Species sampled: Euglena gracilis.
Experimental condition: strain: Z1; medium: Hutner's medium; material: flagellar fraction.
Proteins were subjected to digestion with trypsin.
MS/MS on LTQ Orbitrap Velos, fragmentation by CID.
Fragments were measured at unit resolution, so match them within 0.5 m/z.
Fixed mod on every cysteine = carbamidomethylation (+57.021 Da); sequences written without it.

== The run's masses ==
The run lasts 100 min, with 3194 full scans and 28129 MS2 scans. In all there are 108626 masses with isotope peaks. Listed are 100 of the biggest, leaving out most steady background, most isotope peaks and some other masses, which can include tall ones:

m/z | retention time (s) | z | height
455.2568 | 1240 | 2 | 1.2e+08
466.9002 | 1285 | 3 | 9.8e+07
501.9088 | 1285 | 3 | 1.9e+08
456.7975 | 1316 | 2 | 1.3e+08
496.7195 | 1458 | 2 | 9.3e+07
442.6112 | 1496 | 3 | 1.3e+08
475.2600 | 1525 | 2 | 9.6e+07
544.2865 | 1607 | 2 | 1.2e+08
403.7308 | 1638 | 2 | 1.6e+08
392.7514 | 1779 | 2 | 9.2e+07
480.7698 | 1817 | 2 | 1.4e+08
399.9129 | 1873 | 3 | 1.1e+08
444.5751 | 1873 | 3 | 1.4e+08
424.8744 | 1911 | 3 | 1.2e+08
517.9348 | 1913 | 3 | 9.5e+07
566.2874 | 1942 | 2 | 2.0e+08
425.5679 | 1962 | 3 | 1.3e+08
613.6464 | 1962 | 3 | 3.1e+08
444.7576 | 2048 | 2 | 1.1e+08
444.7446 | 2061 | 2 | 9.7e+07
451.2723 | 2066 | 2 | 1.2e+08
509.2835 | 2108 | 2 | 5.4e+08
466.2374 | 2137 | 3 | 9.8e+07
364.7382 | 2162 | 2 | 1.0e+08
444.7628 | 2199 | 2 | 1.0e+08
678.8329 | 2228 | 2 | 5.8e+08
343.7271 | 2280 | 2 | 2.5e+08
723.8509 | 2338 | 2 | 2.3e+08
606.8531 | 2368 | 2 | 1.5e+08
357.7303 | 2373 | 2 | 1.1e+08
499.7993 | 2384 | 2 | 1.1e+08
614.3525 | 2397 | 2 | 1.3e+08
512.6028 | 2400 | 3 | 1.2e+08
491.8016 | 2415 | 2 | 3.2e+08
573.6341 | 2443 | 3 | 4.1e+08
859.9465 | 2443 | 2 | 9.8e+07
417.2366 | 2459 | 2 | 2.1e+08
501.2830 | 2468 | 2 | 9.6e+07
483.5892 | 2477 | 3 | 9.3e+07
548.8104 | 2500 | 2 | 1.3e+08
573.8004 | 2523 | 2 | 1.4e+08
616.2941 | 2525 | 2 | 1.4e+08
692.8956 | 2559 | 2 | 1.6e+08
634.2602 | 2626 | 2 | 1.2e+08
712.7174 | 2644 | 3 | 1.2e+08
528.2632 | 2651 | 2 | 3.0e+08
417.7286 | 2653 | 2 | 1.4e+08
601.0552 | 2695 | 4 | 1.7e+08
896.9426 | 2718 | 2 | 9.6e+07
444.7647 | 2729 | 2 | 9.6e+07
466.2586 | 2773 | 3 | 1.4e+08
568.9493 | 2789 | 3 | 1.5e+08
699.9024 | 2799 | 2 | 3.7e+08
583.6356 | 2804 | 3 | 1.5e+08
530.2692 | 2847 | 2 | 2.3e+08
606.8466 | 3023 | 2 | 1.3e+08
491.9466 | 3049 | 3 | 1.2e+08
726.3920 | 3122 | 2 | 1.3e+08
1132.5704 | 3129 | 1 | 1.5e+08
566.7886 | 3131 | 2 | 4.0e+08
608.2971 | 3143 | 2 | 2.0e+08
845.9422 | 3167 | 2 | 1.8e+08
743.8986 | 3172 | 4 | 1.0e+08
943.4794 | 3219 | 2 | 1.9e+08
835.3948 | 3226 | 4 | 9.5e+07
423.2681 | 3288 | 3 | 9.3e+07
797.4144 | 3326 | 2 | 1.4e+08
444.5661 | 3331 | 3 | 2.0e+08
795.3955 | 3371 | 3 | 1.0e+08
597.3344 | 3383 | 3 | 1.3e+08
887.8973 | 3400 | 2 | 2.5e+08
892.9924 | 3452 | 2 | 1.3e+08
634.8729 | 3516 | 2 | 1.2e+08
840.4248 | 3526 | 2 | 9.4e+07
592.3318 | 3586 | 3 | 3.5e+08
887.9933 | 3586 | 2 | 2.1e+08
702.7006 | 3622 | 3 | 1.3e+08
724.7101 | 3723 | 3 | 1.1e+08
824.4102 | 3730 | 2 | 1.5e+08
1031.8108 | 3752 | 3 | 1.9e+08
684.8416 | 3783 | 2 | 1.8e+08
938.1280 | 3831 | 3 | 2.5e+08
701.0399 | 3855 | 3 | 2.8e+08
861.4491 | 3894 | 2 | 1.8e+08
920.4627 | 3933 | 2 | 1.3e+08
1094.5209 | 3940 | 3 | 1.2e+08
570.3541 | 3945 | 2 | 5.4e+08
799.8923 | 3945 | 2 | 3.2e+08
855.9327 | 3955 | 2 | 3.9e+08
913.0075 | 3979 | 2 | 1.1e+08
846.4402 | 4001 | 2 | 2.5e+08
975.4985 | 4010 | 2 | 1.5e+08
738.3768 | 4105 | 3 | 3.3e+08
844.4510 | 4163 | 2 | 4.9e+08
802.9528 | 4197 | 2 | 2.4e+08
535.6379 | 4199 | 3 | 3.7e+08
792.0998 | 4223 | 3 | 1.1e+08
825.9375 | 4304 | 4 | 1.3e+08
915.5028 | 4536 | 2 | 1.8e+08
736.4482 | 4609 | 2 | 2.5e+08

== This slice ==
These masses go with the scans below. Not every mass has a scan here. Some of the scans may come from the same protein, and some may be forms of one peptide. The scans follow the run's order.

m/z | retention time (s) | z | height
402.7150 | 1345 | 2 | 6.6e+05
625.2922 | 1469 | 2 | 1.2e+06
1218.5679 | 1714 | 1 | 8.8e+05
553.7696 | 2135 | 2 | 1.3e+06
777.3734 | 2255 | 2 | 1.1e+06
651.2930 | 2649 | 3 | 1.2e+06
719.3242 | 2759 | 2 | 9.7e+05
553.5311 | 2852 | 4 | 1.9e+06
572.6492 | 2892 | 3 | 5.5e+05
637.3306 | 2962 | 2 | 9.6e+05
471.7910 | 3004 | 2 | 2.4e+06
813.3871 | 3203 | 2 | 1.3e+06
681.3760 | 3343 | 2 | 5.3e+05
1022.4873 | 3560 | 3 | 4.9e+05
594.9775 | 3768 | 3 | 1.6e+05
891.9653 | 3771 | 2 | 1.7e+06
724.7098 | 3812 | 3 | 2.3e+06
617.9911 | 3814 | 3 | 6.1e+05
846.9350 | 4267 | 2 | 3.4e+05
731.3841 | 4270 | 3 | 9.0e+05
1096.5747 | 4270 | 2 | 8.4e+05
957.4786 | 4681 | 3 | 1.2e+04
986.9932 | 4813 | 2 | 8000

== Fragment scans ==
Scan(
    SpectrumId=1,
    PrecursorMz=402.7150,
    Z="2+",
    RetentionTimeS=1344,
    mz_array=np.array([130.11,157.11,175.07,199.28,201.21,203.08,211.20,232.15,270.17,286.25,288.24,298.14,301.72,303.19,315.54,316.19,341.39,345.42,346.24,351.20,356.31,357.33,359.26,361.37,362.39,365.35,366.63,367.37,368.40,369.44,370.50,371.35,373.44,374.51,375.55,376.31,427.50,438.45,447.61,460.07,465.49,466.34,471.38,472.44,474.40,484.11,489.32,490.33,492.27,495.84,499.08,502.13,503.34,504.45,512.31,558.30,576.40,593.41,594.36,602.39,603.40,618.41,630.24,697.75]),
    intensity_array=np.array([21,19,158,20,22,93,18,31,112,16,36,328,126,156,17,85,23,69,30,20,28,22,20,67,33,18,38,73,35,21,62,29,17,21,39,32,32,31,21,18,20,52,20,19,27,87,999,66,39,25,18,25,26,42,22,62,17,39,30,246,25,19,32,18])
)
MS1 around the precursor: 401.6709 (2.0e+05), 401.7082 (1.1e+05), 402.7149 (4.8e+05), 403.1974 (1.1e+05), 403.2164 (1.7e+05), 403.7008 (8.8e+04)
Peak assignments:
175.07	a2 or y1
203.08	b2
288.24	a3
298.14	b3-H2O
301.72	y5++
316.19	b3
471.38	y4-H2O
489.32	y4
490.33	y4 iso1
602.39	y5
603.40	y5 iso1
630.24	b6
Ranking:
#1 DSINISR	0.70
Protein: Polypyrimidine tract-binding protein 1/2 (PTBP-C, A0AA51UAM7, Euglena gracilis), if the peptide is right

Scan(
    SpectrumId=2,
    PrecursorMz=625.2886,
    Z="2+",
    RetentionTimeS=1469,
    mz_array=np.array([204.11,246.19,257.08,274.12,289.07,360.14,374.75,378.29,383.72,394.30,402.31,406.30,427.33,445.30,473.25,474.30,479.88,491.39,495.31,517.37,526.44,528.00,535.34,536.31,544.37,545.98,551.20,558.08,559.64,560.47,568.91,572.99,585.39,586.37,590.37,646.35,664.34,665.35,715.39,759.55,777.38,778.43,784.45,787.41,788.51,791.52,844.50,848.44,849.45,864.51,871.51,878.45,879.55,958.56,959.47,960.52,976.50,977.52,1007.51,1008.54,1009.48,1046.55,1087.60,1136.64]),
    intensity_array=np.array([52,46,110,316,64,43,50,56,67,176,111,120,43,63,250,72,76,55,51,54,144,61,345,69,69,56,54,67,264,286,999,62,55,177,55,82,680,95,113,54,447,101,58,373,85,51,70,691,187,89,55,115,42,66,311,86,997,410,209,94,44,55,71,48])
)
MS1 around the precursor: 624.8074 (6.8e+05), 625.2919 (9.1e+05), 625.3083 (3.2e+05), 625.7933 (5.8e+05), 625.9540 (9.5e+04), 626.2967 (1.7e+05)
Peak assignments:
204.11	y2
246.19	a2
274.12	b2
402.31	b3
406.30	y4
445.30	a4
473.25	b4
474.30	b4 iso1
517.37	y5-H2O
535.34	y5
536.31	y5 iso1
568.91	y10++
586.37	b5
646.35	y6-H2O
664.34	y6
665.35	y6 iso1
715.39	b6
777.38	y7
778.43	y7 iso1
844.50	b7
848.44	y8
849.45	y8 iso1
958.56	y9-H2O
959.47	y9-NH3
960.52	y9-NH3 iso1
976.50	y9
977.52	y9 iso1
1046.55	b9
1136.64	y10
Ranking:
#1 ICQAIEESDGK	0.99
Protein: coproporphyrinogen oxidase (A0A1L3A3V4, Euglena gracilis)

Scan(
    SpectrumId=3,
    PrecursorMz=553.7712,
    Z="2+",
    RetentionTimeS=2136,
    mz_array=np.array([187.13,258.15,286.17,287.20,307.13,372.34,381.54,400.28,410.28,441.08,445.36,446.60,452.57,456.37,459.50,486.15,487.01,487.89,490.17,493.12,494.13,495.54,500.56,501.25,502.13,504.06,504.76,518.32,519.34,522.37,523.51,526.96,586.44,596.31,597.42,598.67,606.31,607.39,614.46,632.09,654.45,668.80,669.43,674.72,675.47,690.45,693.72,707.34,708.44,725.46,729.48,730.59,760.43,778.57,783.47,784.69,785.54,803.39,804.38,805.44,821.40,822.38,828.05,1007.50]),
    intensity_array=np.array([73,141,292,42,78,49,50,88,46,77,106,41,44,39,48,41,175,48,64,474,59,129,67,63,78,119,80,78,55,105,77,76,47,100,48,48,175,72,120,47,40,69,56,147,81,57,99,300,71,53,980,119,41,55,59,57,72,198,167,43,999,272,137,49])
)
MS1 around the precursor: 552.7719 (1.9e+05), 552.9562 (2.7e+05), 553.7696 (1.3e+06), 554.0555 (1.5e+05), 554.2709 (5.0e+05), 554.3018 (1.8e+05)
Peak assignments:
258.15	a2
286.17	b2
307.13	y2
372.34	a3
400.28	b3
493.12	y4
494.13	y4 iso1
501.25	b4
596.31	b5-H2O
606.31	y5
607.39	y5 iso1
614.46	b5
707.34	y6
708.44	y6 iso1
783.47	b7-NH3
803.39	y7-H2O
821.40	y7
822.38	y7 iso1
1007.50	y8
Ranking:
#1 VWNTLGECK	0.99
Protein: 40S small subunit ribosomal protein RACK1 (A0A7L5NWI3, Euglena gracilis)

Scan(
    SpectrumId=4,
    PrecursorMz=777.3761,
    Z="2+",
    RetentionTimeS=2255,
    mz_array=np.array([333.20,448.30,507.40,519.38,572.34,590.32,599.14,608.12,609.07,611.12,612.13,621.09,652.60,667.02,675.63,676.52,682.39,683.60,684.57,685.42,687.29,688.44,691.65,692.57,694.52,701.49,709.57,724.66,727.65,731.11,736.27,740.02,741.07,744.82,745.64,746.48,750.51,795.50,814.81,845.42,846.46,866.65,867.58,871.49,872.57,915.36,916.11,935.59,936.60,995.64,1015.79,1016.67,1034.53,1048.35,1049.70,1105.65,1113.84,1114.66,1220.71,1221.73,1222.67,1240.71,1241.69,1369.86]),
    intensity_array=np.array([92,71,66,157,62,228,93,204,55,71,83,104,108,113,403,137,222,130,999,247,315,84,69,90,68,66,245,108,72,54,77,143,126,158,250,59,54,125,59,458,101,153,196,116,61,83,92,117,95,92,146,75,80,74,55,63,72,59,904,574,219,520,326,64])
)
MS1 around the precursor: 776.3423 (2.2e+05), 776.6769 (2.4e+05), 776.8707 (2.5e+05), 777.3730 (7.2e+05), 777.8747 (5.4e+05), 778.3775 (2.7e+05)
Peak assignments:
333.20	b3
448.30	y4
519.38	y5
611.12	y11++
675.63	y12-H2O++
682.39	y6
684.57	y12++
687.29	b6
688.44	b6 iso1
795.50	y7
866.65	y8
871.49	b8
872.57	b8 iso1
995.64	y9
1034.53	b9
1220.71	y11
1221.73	y11 iso1
Ranking:
#1 GQM[Oxidation]PQEALYAATEK at M+1	0.99
Protein: coproporphyrinogen oxidase (A0A1L3A3V4, Euglena gracilis)

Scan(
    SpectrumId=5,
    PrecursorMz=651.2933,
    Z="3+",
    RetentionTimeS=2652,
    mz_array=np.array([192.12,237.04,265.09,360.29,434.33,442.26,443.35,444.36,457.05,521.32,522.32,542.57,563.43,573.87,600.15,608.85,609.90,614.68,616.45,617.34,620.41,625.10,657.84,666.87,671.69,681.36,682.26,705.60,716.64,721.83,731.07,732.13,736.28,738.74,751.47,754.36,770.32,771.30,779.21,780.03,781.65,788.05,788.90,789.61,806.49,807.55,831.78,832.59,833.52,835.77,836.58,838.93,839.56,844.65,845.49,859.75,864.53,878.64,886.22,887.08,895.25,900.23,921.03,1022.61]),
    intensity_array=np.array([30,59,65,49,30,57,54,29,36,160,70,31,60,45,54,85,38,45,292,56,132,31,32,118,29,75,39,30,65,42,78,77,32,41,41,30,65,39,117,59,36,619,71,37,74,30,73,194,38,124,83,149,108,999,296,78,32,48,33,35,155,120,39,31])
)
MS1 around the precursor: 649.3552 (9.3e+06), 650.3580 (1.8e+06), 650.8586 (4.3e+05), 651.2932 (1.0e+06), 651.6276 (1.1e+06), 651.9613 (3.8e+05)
Peak assignments:
265.09	b2
360.29	b3-H2O
434.33	y3
521.32	y4
522.32	y4 iso1
573.87	b10++
608.85	y10++
620.41	y5
731.07	y12++
736.28	b6
779.21	y13-H2O++ or y13-NH3++
788.05	y13++
806.49	y6
807.55	y6 iso1
835.77	y14-H2O++ or y14-NH3++
844.65	y14++
895.25	y15++
1022.61	y8
Ranking:
#1 YTINEDGHTDWVSCVR	0.99
Protein: 40S small subunit ribosomal protein RACK1 (A0A7L5NWI3, Euglena gracilis)

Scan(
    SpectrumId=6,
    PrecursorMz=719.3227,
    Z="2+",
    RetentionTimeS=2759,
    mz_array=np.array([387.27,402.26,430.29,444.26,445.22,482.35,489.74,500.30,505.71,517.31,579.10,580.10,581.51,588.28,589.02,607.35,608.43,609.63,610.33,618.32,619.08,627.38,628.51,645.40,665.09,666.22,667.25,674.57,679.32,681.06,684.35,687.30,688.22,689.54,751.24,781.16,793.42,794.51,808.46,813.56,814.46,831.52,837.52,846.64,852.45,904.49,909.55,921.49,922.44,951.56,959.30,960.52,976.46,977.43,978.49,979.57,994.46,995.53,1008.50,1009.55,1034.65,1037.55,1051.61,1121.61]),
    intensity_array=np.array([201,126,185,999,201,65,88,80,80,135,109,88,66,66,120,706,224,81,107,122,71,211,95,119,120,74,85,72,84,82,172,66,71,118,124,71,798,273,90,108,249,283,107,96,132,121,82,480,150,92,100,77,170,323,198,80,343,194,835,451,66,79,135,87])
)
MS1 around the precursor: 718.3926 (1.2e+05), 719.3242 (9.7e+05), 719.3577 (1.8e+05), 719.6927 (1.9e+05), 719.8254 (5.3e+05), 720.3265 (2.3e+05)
Peak assignments:
387.27	y3
402.26	a4
430.29	b4
444.26	y4
445.22	y4 iso1
500.30	b5-NH3
517.31	b5
607.35	y5
608.43	y5 iso1
618.32	y10++
627.38	b6-H2O
628.51	b6-H2O iso1
645.40	b6
793.42	y6
794.51	y6 iso1
814.46	b7-NH3
831.52	b7
904.49	y7-NH3
921.49	y7
922.44	y7 iso1
976.46	b8-H2O
977.43	b8-NH3
978.49	b8-NH3 iso1
994.46	b8
995.53	b8 iso1
1008.50	y8
1009.55	y8 iso1
1051.61	b9
1121.61	y9
Ranking:
#1 SDNLSQWYGPDR	0.99
Protein: Light harvesting chlorophyll a /b binding protein of PSII (LHCPII, Q39725, Euglena gracilis)

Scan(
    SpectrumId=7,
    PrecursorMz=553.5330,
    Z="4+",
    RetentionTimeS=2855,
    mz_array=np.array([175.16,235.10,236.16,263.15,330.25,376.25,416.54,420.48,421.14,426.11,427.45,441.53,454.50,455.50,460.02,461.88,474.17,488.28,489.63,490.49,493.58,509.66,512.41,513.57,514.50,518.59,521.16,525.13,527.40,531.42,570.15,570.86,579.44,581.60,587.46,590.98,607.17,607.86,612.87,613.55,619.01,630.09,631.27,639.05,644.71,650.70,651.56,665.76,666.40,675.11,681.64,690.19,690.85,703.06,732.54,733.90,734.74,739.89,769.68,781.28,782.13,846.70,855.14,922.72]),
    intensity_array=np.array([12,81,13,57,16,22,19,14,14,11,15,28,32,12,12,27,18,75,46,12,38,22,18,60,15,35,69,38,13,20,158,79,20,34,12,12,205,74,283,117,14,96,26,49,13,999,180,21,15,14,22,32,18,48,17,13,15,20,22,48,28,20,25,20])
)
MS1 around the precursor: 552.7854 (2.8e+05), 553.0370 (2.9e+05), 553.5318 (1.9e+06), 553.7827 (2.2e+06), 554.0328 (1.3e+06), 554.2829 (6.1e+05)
Peak assignments: none made
Ranking: no confident match

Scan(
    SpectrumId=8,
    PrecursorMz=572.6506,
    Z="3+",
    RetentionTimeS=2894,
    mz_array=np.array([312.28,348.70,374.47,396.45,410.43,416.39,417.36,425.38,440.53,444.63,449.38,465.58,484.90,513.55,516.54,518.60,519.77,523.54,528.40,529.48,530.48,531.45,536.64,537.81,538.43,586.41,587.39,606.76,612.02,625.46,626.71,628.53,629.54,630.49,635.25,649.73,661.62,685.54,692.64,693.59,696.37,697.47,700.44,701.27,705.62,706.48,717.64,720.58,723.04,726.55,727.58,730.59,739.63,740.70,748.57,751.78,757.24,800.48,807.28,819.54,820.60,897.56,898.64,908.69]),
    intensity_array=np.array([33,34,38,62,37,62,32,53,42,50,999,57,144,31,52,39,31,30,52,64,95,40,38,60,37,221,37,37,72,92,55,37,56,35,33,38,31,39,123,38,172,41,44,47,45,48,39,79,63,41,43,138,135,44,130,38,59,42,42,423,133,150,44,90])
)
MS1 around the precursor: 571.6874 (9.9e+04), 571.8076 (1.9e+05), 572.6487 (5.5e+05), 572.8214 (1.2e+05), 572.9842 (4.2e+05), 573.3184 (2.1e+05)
Peak assignments:
449.38	y8++
484.90	y9++
586.41	y5
587.39	y5 iso1
685.54	y6
730.59	b7-H2O
748.57	b7
800.48	y7
819.54	b8
820.60	b8 iso1
897.56	y8
898.64	y8 iso1
Ranking:
#1 AAIHELLAPDVPDVQK	0.99
Protein: Multifunctional tryptophan-synthesizing enzyme (trpD, Q8W190, Euglena gracilis)

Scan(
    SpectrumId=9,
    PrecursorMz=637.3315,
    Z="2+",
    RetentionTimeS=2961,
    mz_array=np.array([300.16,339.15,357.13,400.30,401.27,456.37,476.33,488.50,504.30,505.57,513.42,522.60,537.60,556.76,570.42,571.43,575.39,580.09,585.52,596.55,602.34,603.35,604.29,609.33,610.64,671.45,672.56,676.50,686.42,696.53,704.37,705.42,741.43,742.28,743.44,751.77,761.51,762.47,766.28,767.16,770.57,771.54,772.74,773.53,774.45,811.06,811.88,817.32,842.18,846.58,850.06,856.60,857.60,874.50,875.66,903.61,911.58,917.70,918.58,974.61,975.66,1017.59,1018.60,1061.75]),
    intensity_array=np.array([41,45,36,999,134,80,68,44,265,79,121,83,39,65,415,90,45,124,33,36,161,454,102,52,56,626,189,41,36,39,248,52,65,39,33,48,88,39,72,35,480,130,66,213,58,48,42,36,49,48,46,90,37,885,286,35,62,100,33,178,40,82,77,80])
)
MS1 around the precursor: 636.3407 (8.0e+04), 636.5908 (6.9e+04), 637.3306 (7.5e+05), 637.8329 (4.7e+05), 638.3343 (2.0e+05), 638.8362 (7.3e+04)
Peak assignments:
300.16	b3
339.15	b4-H2O
357.13	b4
400.30	y3
401.27	y3 iso1
476.33	a5
504.30	b5
513.42	y4
522.60	y10-H2O++
570.42	y5
571.43	y5 iso1
575.39	a6
580.09	y11++
603.35	b6
604.29	b6 iso1
671.45	y6
672.56	y6 iso1
686.42	b7-H2O
704.37	b7
705.42	b7 iso1
761.51	b8
762.47	b8 iso1
770.57	y7
771.54	y7 iso1
874.50	b9
875.66	b9 iso1
917.70	y8
918.58	y8 iso1
974.61	y9
975.66	y9 iso1
1061.75	y10
Ranking:
#1 DPSGFVTGIPQR	0.99
Protein: 40S small subunit ribosomal protein RACK1 (A0A7L5NWI3, Euglena gracilis)

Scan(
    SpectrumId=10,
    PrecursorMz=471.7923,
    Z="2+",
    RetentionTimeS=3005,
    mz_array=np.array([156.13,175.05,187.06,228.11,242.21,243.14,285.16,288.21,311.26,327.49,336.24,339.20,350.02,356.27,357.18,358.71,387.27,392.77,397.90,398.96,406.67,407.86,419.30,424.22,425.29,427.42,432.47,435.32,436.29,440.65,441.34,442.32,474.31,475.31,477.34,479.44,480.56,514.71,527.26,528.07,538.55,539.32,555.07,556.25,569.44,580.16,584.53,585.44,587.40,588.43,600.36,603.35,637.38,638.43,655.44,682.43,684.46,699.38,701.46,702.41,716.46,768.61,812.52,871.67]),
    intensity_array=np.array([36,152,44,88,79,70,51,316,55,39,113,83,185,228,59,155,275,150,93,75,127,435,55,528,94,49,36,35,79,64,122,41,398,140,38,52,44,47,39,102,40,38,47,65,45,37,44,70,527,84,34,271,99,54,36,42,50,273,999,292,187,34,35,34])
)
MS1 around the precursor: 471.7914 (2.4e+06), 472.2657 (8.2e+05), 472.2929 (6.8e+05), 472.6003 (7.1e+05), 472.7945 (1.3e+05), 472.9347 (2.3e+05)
Peak assignments:
175.05	y1
242.21	b3
288.21	y2
339.20	b4-NH3
356.27	b4
357.18	b4 iso1
387.27	y3
407.86	y7++
436.29	y8++
474.31	y4
475.31	y4 iso1
556.25	b6
569.44	y5-H2O
587.40	y5
588.43	y5 iso1
637.38	b7-H2O
655.44	b7
684.46	y6-NH3
701.46	y6
702.41	y6 iso1
768.61	b8
871.67	y8
Ranking:
#1 AGINLSVLR	0.99
Protein: coproporphyrinogen oxidase (A0A1L3A3V4, Euglena gracilis)

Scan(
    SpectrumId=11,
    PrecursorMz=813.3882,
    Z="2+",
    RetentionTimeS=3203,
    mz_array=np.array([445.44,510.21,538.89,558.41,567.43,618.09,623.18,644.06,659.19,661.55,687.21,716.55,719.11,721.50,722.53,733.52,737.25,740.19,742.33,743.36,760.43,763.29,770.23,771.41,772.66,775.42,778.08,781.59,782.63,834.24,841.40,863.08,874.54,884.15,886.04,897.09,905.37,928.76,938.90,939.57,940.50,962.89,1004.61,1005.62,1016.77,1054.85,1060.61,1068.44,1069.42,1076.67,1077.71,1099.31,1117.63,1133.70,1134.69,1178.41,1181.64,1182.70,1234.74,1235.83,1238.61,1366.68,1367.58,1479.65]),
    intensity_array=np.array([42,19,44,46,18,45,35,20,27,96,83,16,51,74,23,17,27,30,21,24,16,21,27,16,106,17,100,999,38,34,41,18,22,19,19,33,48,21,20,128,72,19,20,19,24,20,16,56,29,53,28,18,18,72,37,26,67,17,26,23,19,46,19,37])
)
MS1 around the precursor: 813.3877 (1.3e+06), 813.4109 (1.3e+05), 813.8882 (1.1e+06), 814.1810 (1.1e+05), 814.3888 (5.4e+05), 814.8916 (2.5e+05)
Peak assignments:
445.44	y4
538.89	y9++
558.41	y5
659.19	a6
661.55	y12++
687.21	b6
721.50	y6
722.53	y6 iso1
834.24	b7
905.37	b8
939.57	y8
940.50	y8 iso1
1068.44	b9
1069.42	b9 iso1
1076.67	y9
1077.71	y9 iso1
1133.70	y10
1134.69	y10 iso1
1181.64	b10
1182.70	b10 iso1
1234.74	y11
1235.83	y11 iso1
1366.68	b12
1367.58	b12 iso1
1479.65	b13
Ranking:
#1 [Acetyl]-M[Oxidation]DSTGHFAYLGQLK	0.99
Protein: 40S small subunit ribosomal protein RACK1 (A0A7L5NWI3, Euglena gracilis)

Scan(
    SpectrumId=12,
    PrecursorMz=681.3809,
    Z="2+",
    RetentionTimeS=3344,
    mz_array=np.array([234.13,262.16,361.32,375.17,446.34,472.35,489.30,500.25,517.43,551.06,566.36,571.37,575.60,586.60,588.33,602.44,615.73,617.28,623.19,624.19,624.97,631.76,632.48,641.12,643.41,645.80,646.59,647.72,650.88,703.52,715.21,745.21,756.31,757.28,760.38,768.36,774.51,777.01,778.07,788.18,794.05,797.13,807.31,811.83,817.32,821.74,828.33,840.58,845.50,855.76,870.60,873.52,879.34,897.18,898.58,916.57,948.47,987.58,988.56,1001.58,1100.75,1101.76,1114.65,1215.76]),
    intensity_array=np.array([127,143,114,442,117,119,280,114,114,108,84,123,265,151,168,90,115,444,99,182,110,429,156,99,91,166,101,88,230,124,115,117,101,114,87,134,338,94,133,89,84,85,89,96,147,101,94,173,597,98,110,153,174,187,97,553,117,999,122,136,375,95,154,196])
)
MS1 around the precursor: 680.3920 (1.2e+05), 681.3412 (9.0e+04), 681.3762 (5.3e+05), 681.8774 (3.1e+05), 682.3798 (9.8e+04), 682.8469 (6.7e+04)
Peak assignments:
234.13	a2
262.16	b2
361.32	y3
375.17	b3
446.34	b4
472.35	y4-NH3
489.30	y4 or a5
500.25	b5-NH3
517.43	b5
551.06	y11++
571.37	b6-NH3
588.33	b6
602.44	y5
703.52	b7
760.38	b8
774.51	y7
845.50	y8
873.52	b9
898.58	y9-H2O
916.57	y9
987.58	y10
988.56	y10 iso1
1001.58	b10
1100.75	y11
1101.76	y11 iso1
1114.65	b11
1215.76	b12
Ranking:
#1 NFIAAADGLQLTK	0.99
Protein: Beta-1,3-glucan phosphorylase (P1, A0A8D4WWT7, Euglena gracilis)

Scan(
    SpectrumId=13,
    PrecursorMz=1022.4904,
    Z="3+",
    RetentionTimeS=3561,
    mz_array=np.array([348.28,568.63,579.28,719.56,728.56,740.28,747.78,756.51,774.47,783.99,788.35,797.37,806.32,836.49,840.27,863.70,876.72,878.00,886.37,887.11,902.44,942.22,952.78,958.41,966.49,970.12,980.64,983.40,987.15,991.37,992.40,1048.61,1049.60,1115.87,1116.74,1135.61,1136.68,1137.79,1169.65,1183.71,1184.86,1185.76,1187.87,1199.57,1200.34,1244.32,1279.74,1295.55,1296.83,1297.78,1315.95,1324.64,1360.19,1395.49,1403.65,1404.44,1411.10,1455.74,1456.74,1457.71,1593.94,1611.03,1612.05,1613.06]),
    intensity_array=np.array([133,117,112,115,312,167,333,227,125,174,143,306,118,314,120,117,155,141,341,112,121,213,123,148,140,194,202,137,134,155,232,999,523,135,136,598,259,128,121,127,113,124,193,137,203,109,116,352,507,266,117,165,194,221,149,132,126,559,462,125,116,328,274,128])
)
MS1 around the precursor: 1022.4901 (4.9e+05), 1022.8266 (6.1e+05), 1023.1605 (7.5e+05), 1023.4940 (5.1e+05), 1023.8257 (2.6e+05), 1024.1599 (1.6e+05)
Peak assignments:
348.28	y4
568.63	y12++
579.28	y6
719.56	y14-H2O++
728.56	y14++
747.78	b14-H2O++
756.51	b14++
806.32	b15++
836.49	y9
886.37	b16++
942.22	y18++
1048.61	y11
1049.60	y11 iso1
1115.87	b20++
1135.61	y12
1136.68	y12 iso1
1183.71	b11
1184.86	b11 iso1
1187.87	b22++
1199.57	y23++
1244.32	b23++
1279.74	b12-NH3
1295.55	y13
1296.83	b12
1297.78	b12 iso1
1403.65	b26++
1455.74	y14
1456.74	y14 iso1
1593.94	b15-NH3
1611.03	b15
1612.05	b15 iso1
Ranking:
#1 LLTNLLGHTGYLNTVCCSPDGSLCASGGK	0.99
Protein: 40S small subunit ribosomal protein RACK1 (A0A7L5NWI3, Euglena gracilis)

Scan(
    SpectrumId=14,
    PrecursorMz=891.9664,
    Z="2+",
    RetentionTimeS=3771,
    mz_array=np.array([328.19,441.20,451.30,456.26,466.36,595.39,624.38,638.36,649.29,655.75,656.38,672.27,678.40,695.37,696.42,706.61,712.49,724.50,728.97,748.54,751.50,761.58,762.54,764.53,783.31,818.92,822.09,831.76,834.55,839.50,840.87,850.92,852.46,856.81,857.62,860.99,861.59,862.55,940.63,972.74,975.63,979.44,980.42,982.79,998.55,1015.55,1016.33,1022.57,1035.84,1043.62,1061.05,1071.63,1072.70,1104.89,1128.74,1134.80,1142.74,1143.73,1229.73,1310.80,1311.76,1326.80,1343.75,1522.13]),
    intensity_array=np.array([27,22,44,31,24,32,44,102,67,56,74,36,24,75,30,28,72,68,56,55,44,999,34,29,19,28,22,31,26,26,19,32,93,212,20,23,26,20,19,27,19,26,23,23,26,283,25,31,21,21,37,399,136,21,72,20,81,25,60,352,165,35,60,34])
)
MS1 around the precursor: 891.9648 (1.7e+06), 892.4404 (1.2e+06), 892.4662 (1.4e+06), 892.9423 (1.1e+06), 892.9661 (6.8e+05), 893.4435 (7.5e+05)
Peak assignments:
456.26	b4-NH3
624.38	b6-NH3
649.29	y6
695.37	b7-NH3
696.42	b7-NH3 iso1
712.49	b7
748.54	y7
761.58	y15++
861.59	y8
1071.63	y10
1072.70	y10 iso1
1134.80	b11
1142.74	y11
1143.73	y11 iso1
1310.80	y13
1311.76	y13 iso1
Ranking:
#1 FNPNPAAPLIVSGGWDK	0.99
Protein: 40S small subunit ribosomal protein RACK1 (A0A7L5NWI3, Euglena gracilis)

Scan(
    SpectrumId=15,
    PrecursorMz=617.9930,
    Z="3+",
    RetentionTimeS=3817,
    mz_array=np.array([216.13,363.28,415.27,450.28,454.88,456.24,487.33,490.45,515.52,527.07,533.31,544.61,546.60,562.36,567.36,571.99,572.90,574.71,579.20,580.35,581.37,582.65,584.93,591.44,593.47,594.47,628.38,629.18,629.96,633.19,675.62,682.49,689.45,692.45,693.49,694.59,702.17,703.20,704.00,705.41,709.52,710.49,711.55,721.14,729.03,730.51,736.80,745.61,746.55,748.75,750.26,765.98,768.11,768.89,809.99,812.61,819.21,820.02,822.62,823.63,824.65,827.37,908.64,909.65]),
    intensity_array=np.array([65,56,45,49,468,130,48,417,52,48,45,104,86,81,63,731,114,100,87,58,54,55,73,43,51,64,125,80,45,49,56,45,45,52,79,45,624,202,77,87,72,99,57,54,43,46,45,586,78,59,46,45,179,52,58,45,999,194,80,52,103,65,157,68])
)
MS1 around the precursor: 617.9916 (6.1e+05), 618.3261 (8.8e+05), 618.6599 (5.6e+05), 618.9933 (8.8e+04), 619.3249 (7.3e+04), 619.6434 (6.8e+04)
Peak assignments:
216.13	b2
363.28	b3
450.28	b4
454.88	y8++
456.24	y4
490.45	y9++
546.60	y14+++
571.99	y10++
593.47	y5
628.38	y11++
692.45	b6-H2O
702.17	y12++
710.49	b6
711.55	b6 iso1
745.61	y13++
819.21	y14++
908.64	y8
909.65	y8 iso1
Ranking:
#1 TNFSFLYAPAFHPALR	0.99
Protein: Multifunctional tryptophan-synthesizing enzyme (trpD, Q8W190, Euglena gracilis)

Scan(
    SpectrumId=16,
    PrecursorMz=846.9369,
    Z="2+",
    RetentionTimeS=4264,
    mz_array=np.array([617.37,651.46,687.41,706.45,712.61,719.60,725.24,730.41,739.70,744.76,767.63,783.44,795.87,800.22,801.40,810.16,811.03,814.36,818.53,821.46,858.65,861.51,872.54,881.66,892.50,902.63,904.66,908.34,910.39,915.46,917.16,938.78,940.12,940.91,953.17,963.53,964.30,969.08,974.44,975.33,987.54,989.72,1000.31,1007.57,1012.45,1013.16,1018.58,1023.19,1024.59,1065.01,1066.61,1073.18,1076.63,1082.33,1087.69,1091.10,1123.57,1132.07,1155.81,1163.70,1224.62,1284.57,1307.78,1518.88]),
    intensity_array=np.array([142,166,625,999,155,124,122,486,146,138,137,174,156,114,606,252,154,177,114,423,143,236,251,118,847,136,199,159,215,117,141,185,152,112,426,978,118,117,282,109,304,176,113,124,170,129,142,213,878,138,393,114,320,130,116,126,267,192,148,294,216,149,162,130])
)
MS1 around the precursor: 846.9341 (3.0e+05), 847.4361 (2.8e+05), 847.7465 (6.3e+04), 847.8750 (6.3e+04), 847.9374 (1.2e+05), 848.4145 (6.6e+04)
Peak assignments:
617.37	b6
687.41	y13++
706.45	y6
730.41	b7
783.44	b8-H2O
801.40	b8
818.53	y15++
821.46	y7
872.54	b9
892.50	y8
963.53	y9
987.54	b10
1066.61	b11-H2O
1076.63	y10
1163.70	y11
1518.88	b15
Ranking:
#1 GFDPLSLAADPTVYAR	0.99
Protein: Chloroplast light-harvesting complex I protein (Lhca5, A8HPC6, Euglena gracilis)

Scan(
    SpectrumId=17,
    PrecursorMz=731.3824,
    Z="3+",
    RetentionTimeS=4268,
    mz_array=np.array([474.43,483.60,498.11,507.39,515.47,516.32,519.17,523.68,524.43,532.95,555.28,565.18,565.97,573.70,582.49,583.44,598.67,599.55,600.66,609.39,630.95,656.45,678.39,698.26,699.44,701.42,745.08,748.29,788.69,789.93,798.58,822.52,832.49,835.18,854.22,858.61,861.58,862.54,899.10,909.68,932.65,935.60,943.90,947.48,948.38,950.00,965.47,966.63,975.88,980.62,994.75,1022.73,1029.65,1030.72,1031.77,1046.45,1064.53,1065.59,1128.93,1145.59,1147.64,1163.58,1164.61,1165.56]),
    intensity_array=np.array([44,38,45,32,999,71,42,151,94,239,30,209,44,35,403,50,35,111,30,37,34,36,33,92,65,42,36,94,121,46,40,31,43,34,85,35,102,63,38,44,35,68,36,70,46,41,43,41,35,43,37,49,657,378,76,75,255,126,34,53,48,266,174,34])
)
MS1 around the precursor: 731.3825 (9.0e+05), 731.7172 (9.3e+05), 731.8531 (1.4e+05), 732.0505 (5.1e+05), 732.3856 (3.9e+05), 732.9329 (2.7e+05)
Peak assignments:
515.47	y9++
532.95	b9++
565.18	y10++
582.49	b10++
599.55	y5
600.66	y5 iso1
748.29	b13++
788.69	b14-H2O++
858.61	y15++
861.58	y7
862.54	y7 iso1
932.65	y8
947.48	b8-H2O
965.47	b8
1029.65	y9
1030.72	y9 iso1
1064.53	b9
1065.59	b9 iso1
1145.59	b10-H2O
1163.58	b10
1164.61	b10 iso1
Ranking:
#1 FAEECLNTVVPAYVPIIEK	0.99
Protein: coproporphyrinogen oxidase (A0A1L3A3V4, Euglena gracilis)

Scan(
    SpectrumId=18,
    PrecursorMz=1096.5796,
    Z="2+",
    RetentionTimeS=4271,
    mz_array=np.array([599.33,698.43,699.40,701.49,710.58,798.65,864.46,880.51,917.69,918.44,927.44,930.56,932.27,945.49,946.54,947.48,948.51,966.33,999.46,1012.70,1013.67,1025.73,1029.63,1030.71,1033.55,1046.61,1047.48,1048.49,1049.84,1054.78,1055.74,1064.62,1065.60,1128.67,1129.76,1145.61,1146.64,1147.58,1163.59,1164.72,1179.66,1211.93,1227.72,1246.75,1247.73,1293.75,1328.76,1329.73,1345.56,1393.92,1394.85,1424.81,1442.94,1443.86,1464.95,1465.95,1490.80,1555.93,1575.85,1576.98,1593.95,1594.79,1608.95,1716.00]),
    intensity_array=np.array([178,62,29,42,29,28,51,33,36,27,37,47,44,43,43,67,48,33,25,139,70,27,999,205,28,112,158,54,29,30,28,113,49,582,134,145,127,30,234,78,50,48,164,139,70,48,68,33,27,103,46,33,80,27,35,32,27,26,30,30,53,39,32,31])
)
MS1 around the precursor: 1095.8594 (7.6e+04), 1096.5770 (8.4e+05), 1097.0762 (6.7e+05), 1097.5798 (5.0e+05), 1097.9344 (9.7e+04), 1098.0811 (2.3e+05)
The same neutral mass as scan 17, at another charge and at about the same time. Recurring here: scan 17's b9, b10, y5 and y9.
Peak assignments:
599.33	y5
698.43	y6
699.40	y6 iso1
864.46	b7
947.48	b8-H2O
1029.63	y9
1030.71	y9 iso1
1046.61	b9-H2O
1047.48	b9-NH3
1048.49	b9-NH3 iso1
1064.62	b9
1065.60	b9 iso1
1128.67	y10
1129.76	y10 iso1
1145.61	b10-H2O
1146.64	b10-H2O iso1
1163.59	b10
1164.72	b10 iso1
1227.72	y11
1328.76	y12
1329.73	y12 iso1
1424.81	y13-H2O
1442.94	y13
1443.86	y13 iso1
1555.93	y14
1575.85	b14-H2O
1576.98	b14-H2O iso1
1716.00	y15
Ranking:
#1 FAEECLNTVVPAYVPIIEK	0.99
Protein: coproporphyrinogen oxidase (A0A1L3A3V4, Euglena gracilis)

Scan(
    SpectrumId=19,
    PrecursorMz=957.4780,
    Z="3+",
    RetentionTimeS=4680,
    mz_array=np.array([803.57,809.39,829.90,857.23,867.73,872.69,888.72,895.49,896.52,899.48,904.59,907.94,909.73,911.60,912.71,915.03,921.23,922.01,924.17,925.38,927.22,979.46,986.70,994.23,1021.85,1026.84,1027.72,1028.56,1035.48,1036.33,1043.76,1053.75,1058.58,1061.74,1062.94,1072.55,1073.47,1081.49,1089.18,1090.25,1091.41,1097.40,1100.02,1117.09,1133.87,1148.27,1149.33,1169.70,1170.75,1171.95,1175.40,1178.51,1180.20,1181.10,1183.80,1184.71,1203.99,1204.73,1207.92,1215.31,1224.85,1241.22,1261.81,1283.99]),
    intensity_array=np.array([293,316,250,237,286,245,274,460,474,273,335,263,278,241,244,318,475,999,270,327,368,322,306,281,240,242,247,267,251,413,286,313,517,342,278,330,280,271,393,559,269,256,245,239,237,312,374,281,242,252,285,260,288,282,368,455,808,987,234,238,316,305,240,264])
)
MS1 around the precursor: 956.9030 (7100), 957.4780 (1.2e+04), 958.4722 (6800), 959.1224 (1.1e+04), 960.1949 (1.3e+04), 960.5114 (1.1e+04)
Peak assignments: none made
Ranking: none found

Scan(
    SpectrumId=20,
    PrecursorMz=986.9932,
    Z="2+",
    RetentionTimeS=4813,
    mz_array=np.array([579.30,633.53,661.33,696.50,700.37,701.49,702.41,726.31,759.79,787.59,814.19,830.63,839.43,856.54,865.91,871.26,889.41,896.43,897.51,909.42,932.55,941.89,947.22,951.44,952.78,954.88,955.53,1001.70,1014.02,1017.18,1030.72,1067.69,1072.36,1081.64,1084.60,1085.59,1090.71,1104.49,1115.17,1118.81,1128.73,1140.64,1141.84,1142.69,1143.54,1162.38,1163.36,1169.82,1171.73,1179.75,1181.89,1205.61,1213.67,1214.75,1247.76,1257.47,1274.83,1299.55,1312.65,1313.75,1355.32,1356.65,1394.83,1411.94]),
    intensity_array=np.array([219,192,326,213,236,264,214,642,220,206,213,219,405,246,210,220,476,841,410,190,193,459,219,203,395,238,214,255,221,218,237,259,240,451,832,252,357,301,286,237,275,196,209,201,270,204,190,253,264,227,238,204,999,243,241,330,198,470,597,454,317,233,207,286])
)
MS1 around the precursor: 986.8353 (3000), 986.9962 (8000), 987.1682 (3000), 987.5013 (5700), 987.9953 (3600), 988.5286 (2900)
Peak assignments: none made
Ranking: no peptide assigned

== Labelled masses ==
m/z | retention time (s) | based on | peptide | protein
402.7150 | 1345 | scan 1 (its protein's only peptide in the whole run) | DSINISR (uncertain) | PTBP-C, if the peptide is right (rests on one peptide)
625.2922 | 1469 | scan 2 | ICQAIEESDGK | coproporphyrinogen oxidase (A0A1L3A3V4)
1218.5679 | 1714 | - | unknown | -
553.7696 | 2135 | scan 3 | VWNTLGECK | 40S small subunit ribosomal protein RACK1 (A0A7L5NWI3)
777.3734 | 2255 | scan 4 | GQM[Oxidation]PQEALYAATEK at M+1 | coproporphyrinogen oxidase (A0A1L3A3V4)
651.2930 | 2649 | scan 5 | YTINEDGHTDWVSCVR | 40S small subunit ribosomal protein RACK1 (A0A7L5NWI3)
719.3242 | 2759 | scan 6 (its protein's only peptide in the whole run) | SDNLSQWYGPDR | LHCPII (rests on one peptide)
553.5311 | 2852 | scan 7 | unknown | -
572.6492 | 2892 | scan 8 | AAIHELLAPDVPDVQK | trpD
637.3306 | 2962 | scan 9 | DPSGFVTGIPQR | 40S small subunit ribosomal protein RACK1 (A0A7L5NWI3)
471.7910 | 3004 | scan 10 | AGINLSVLR | coproporphyrinogen oxidase (A0A1L3A3V4)
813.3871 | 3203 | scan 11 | [Acetyl]-M[Oxidation]DSTGHFAYLGQLK | 40S small subunit ribosomal protein RACK1 (A0A7L5NWI3)
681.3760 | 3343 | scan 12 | NFIAAADGLQLTK | Beta-1,3-glucan phosphorylase (A0A8D4WWT7)
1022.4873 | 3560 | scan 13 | LLTNLLGHTGYLNTVCCSPDGSLCASGGK | 40S small subunit ribosomal protein RACK1 (A0A7L5NWI3)
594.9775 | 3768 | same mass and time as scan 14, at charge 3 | FNPNPAAPLIVSGGWDK | 40S small subunit ribosomal protein RACK1 (A0A7L5NWI3)
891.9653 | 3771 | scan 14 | FNPNPAAPLIVSGGWDK | 40S small subunit ribosomal protein RACK1 (A0A7L5NWI3)
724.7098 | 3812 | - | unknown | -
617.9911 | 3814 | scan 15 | TNFSFLYAPAFHPALR | trpD
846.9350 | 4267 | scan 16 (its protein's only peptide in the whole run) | GFDPLSLAADPTVYAR | Lhca5 (rests on one peptide)
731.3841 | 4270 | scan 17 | FAEECLNTVVPAYVPIIEK | coproporphyrinogen oxidase (A0A1L3A3V4)
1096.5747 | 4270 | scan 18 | FAEECLNTVVPAYVPIIEK | coproporphyrinogen oxidase (A0A1L3A3V4)
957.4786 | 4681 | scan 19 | unknown | -
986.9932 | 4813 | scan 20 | unknown | -

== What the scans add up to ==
- Scans 2, 4, 10, 17 and 18: 4 peptides of coproporphyrinogen oxidase (A0A1L3A3V4, Euglena gracilis). These scans cover residues 103-113, 143-165 and 294-312 of its 393 residues.
- Scans 3, 5, 9, 11, 13 and 14: 6 peptides of 40S small subunit ribosomal protein RACK1 (A0A7L5NWI3, Euglena gracilis). These scans cover residues 1-14, 50-61, 135-176 and 188-216 of its 317 residues.
- Scans 8 and 15: 2 peptides of Multifunctional tryptophan-synthesizing enzyme (trpD, Q8W190, Euglena gracilis). These scans cover residues 21-36 and 142-157 of its 288 residues.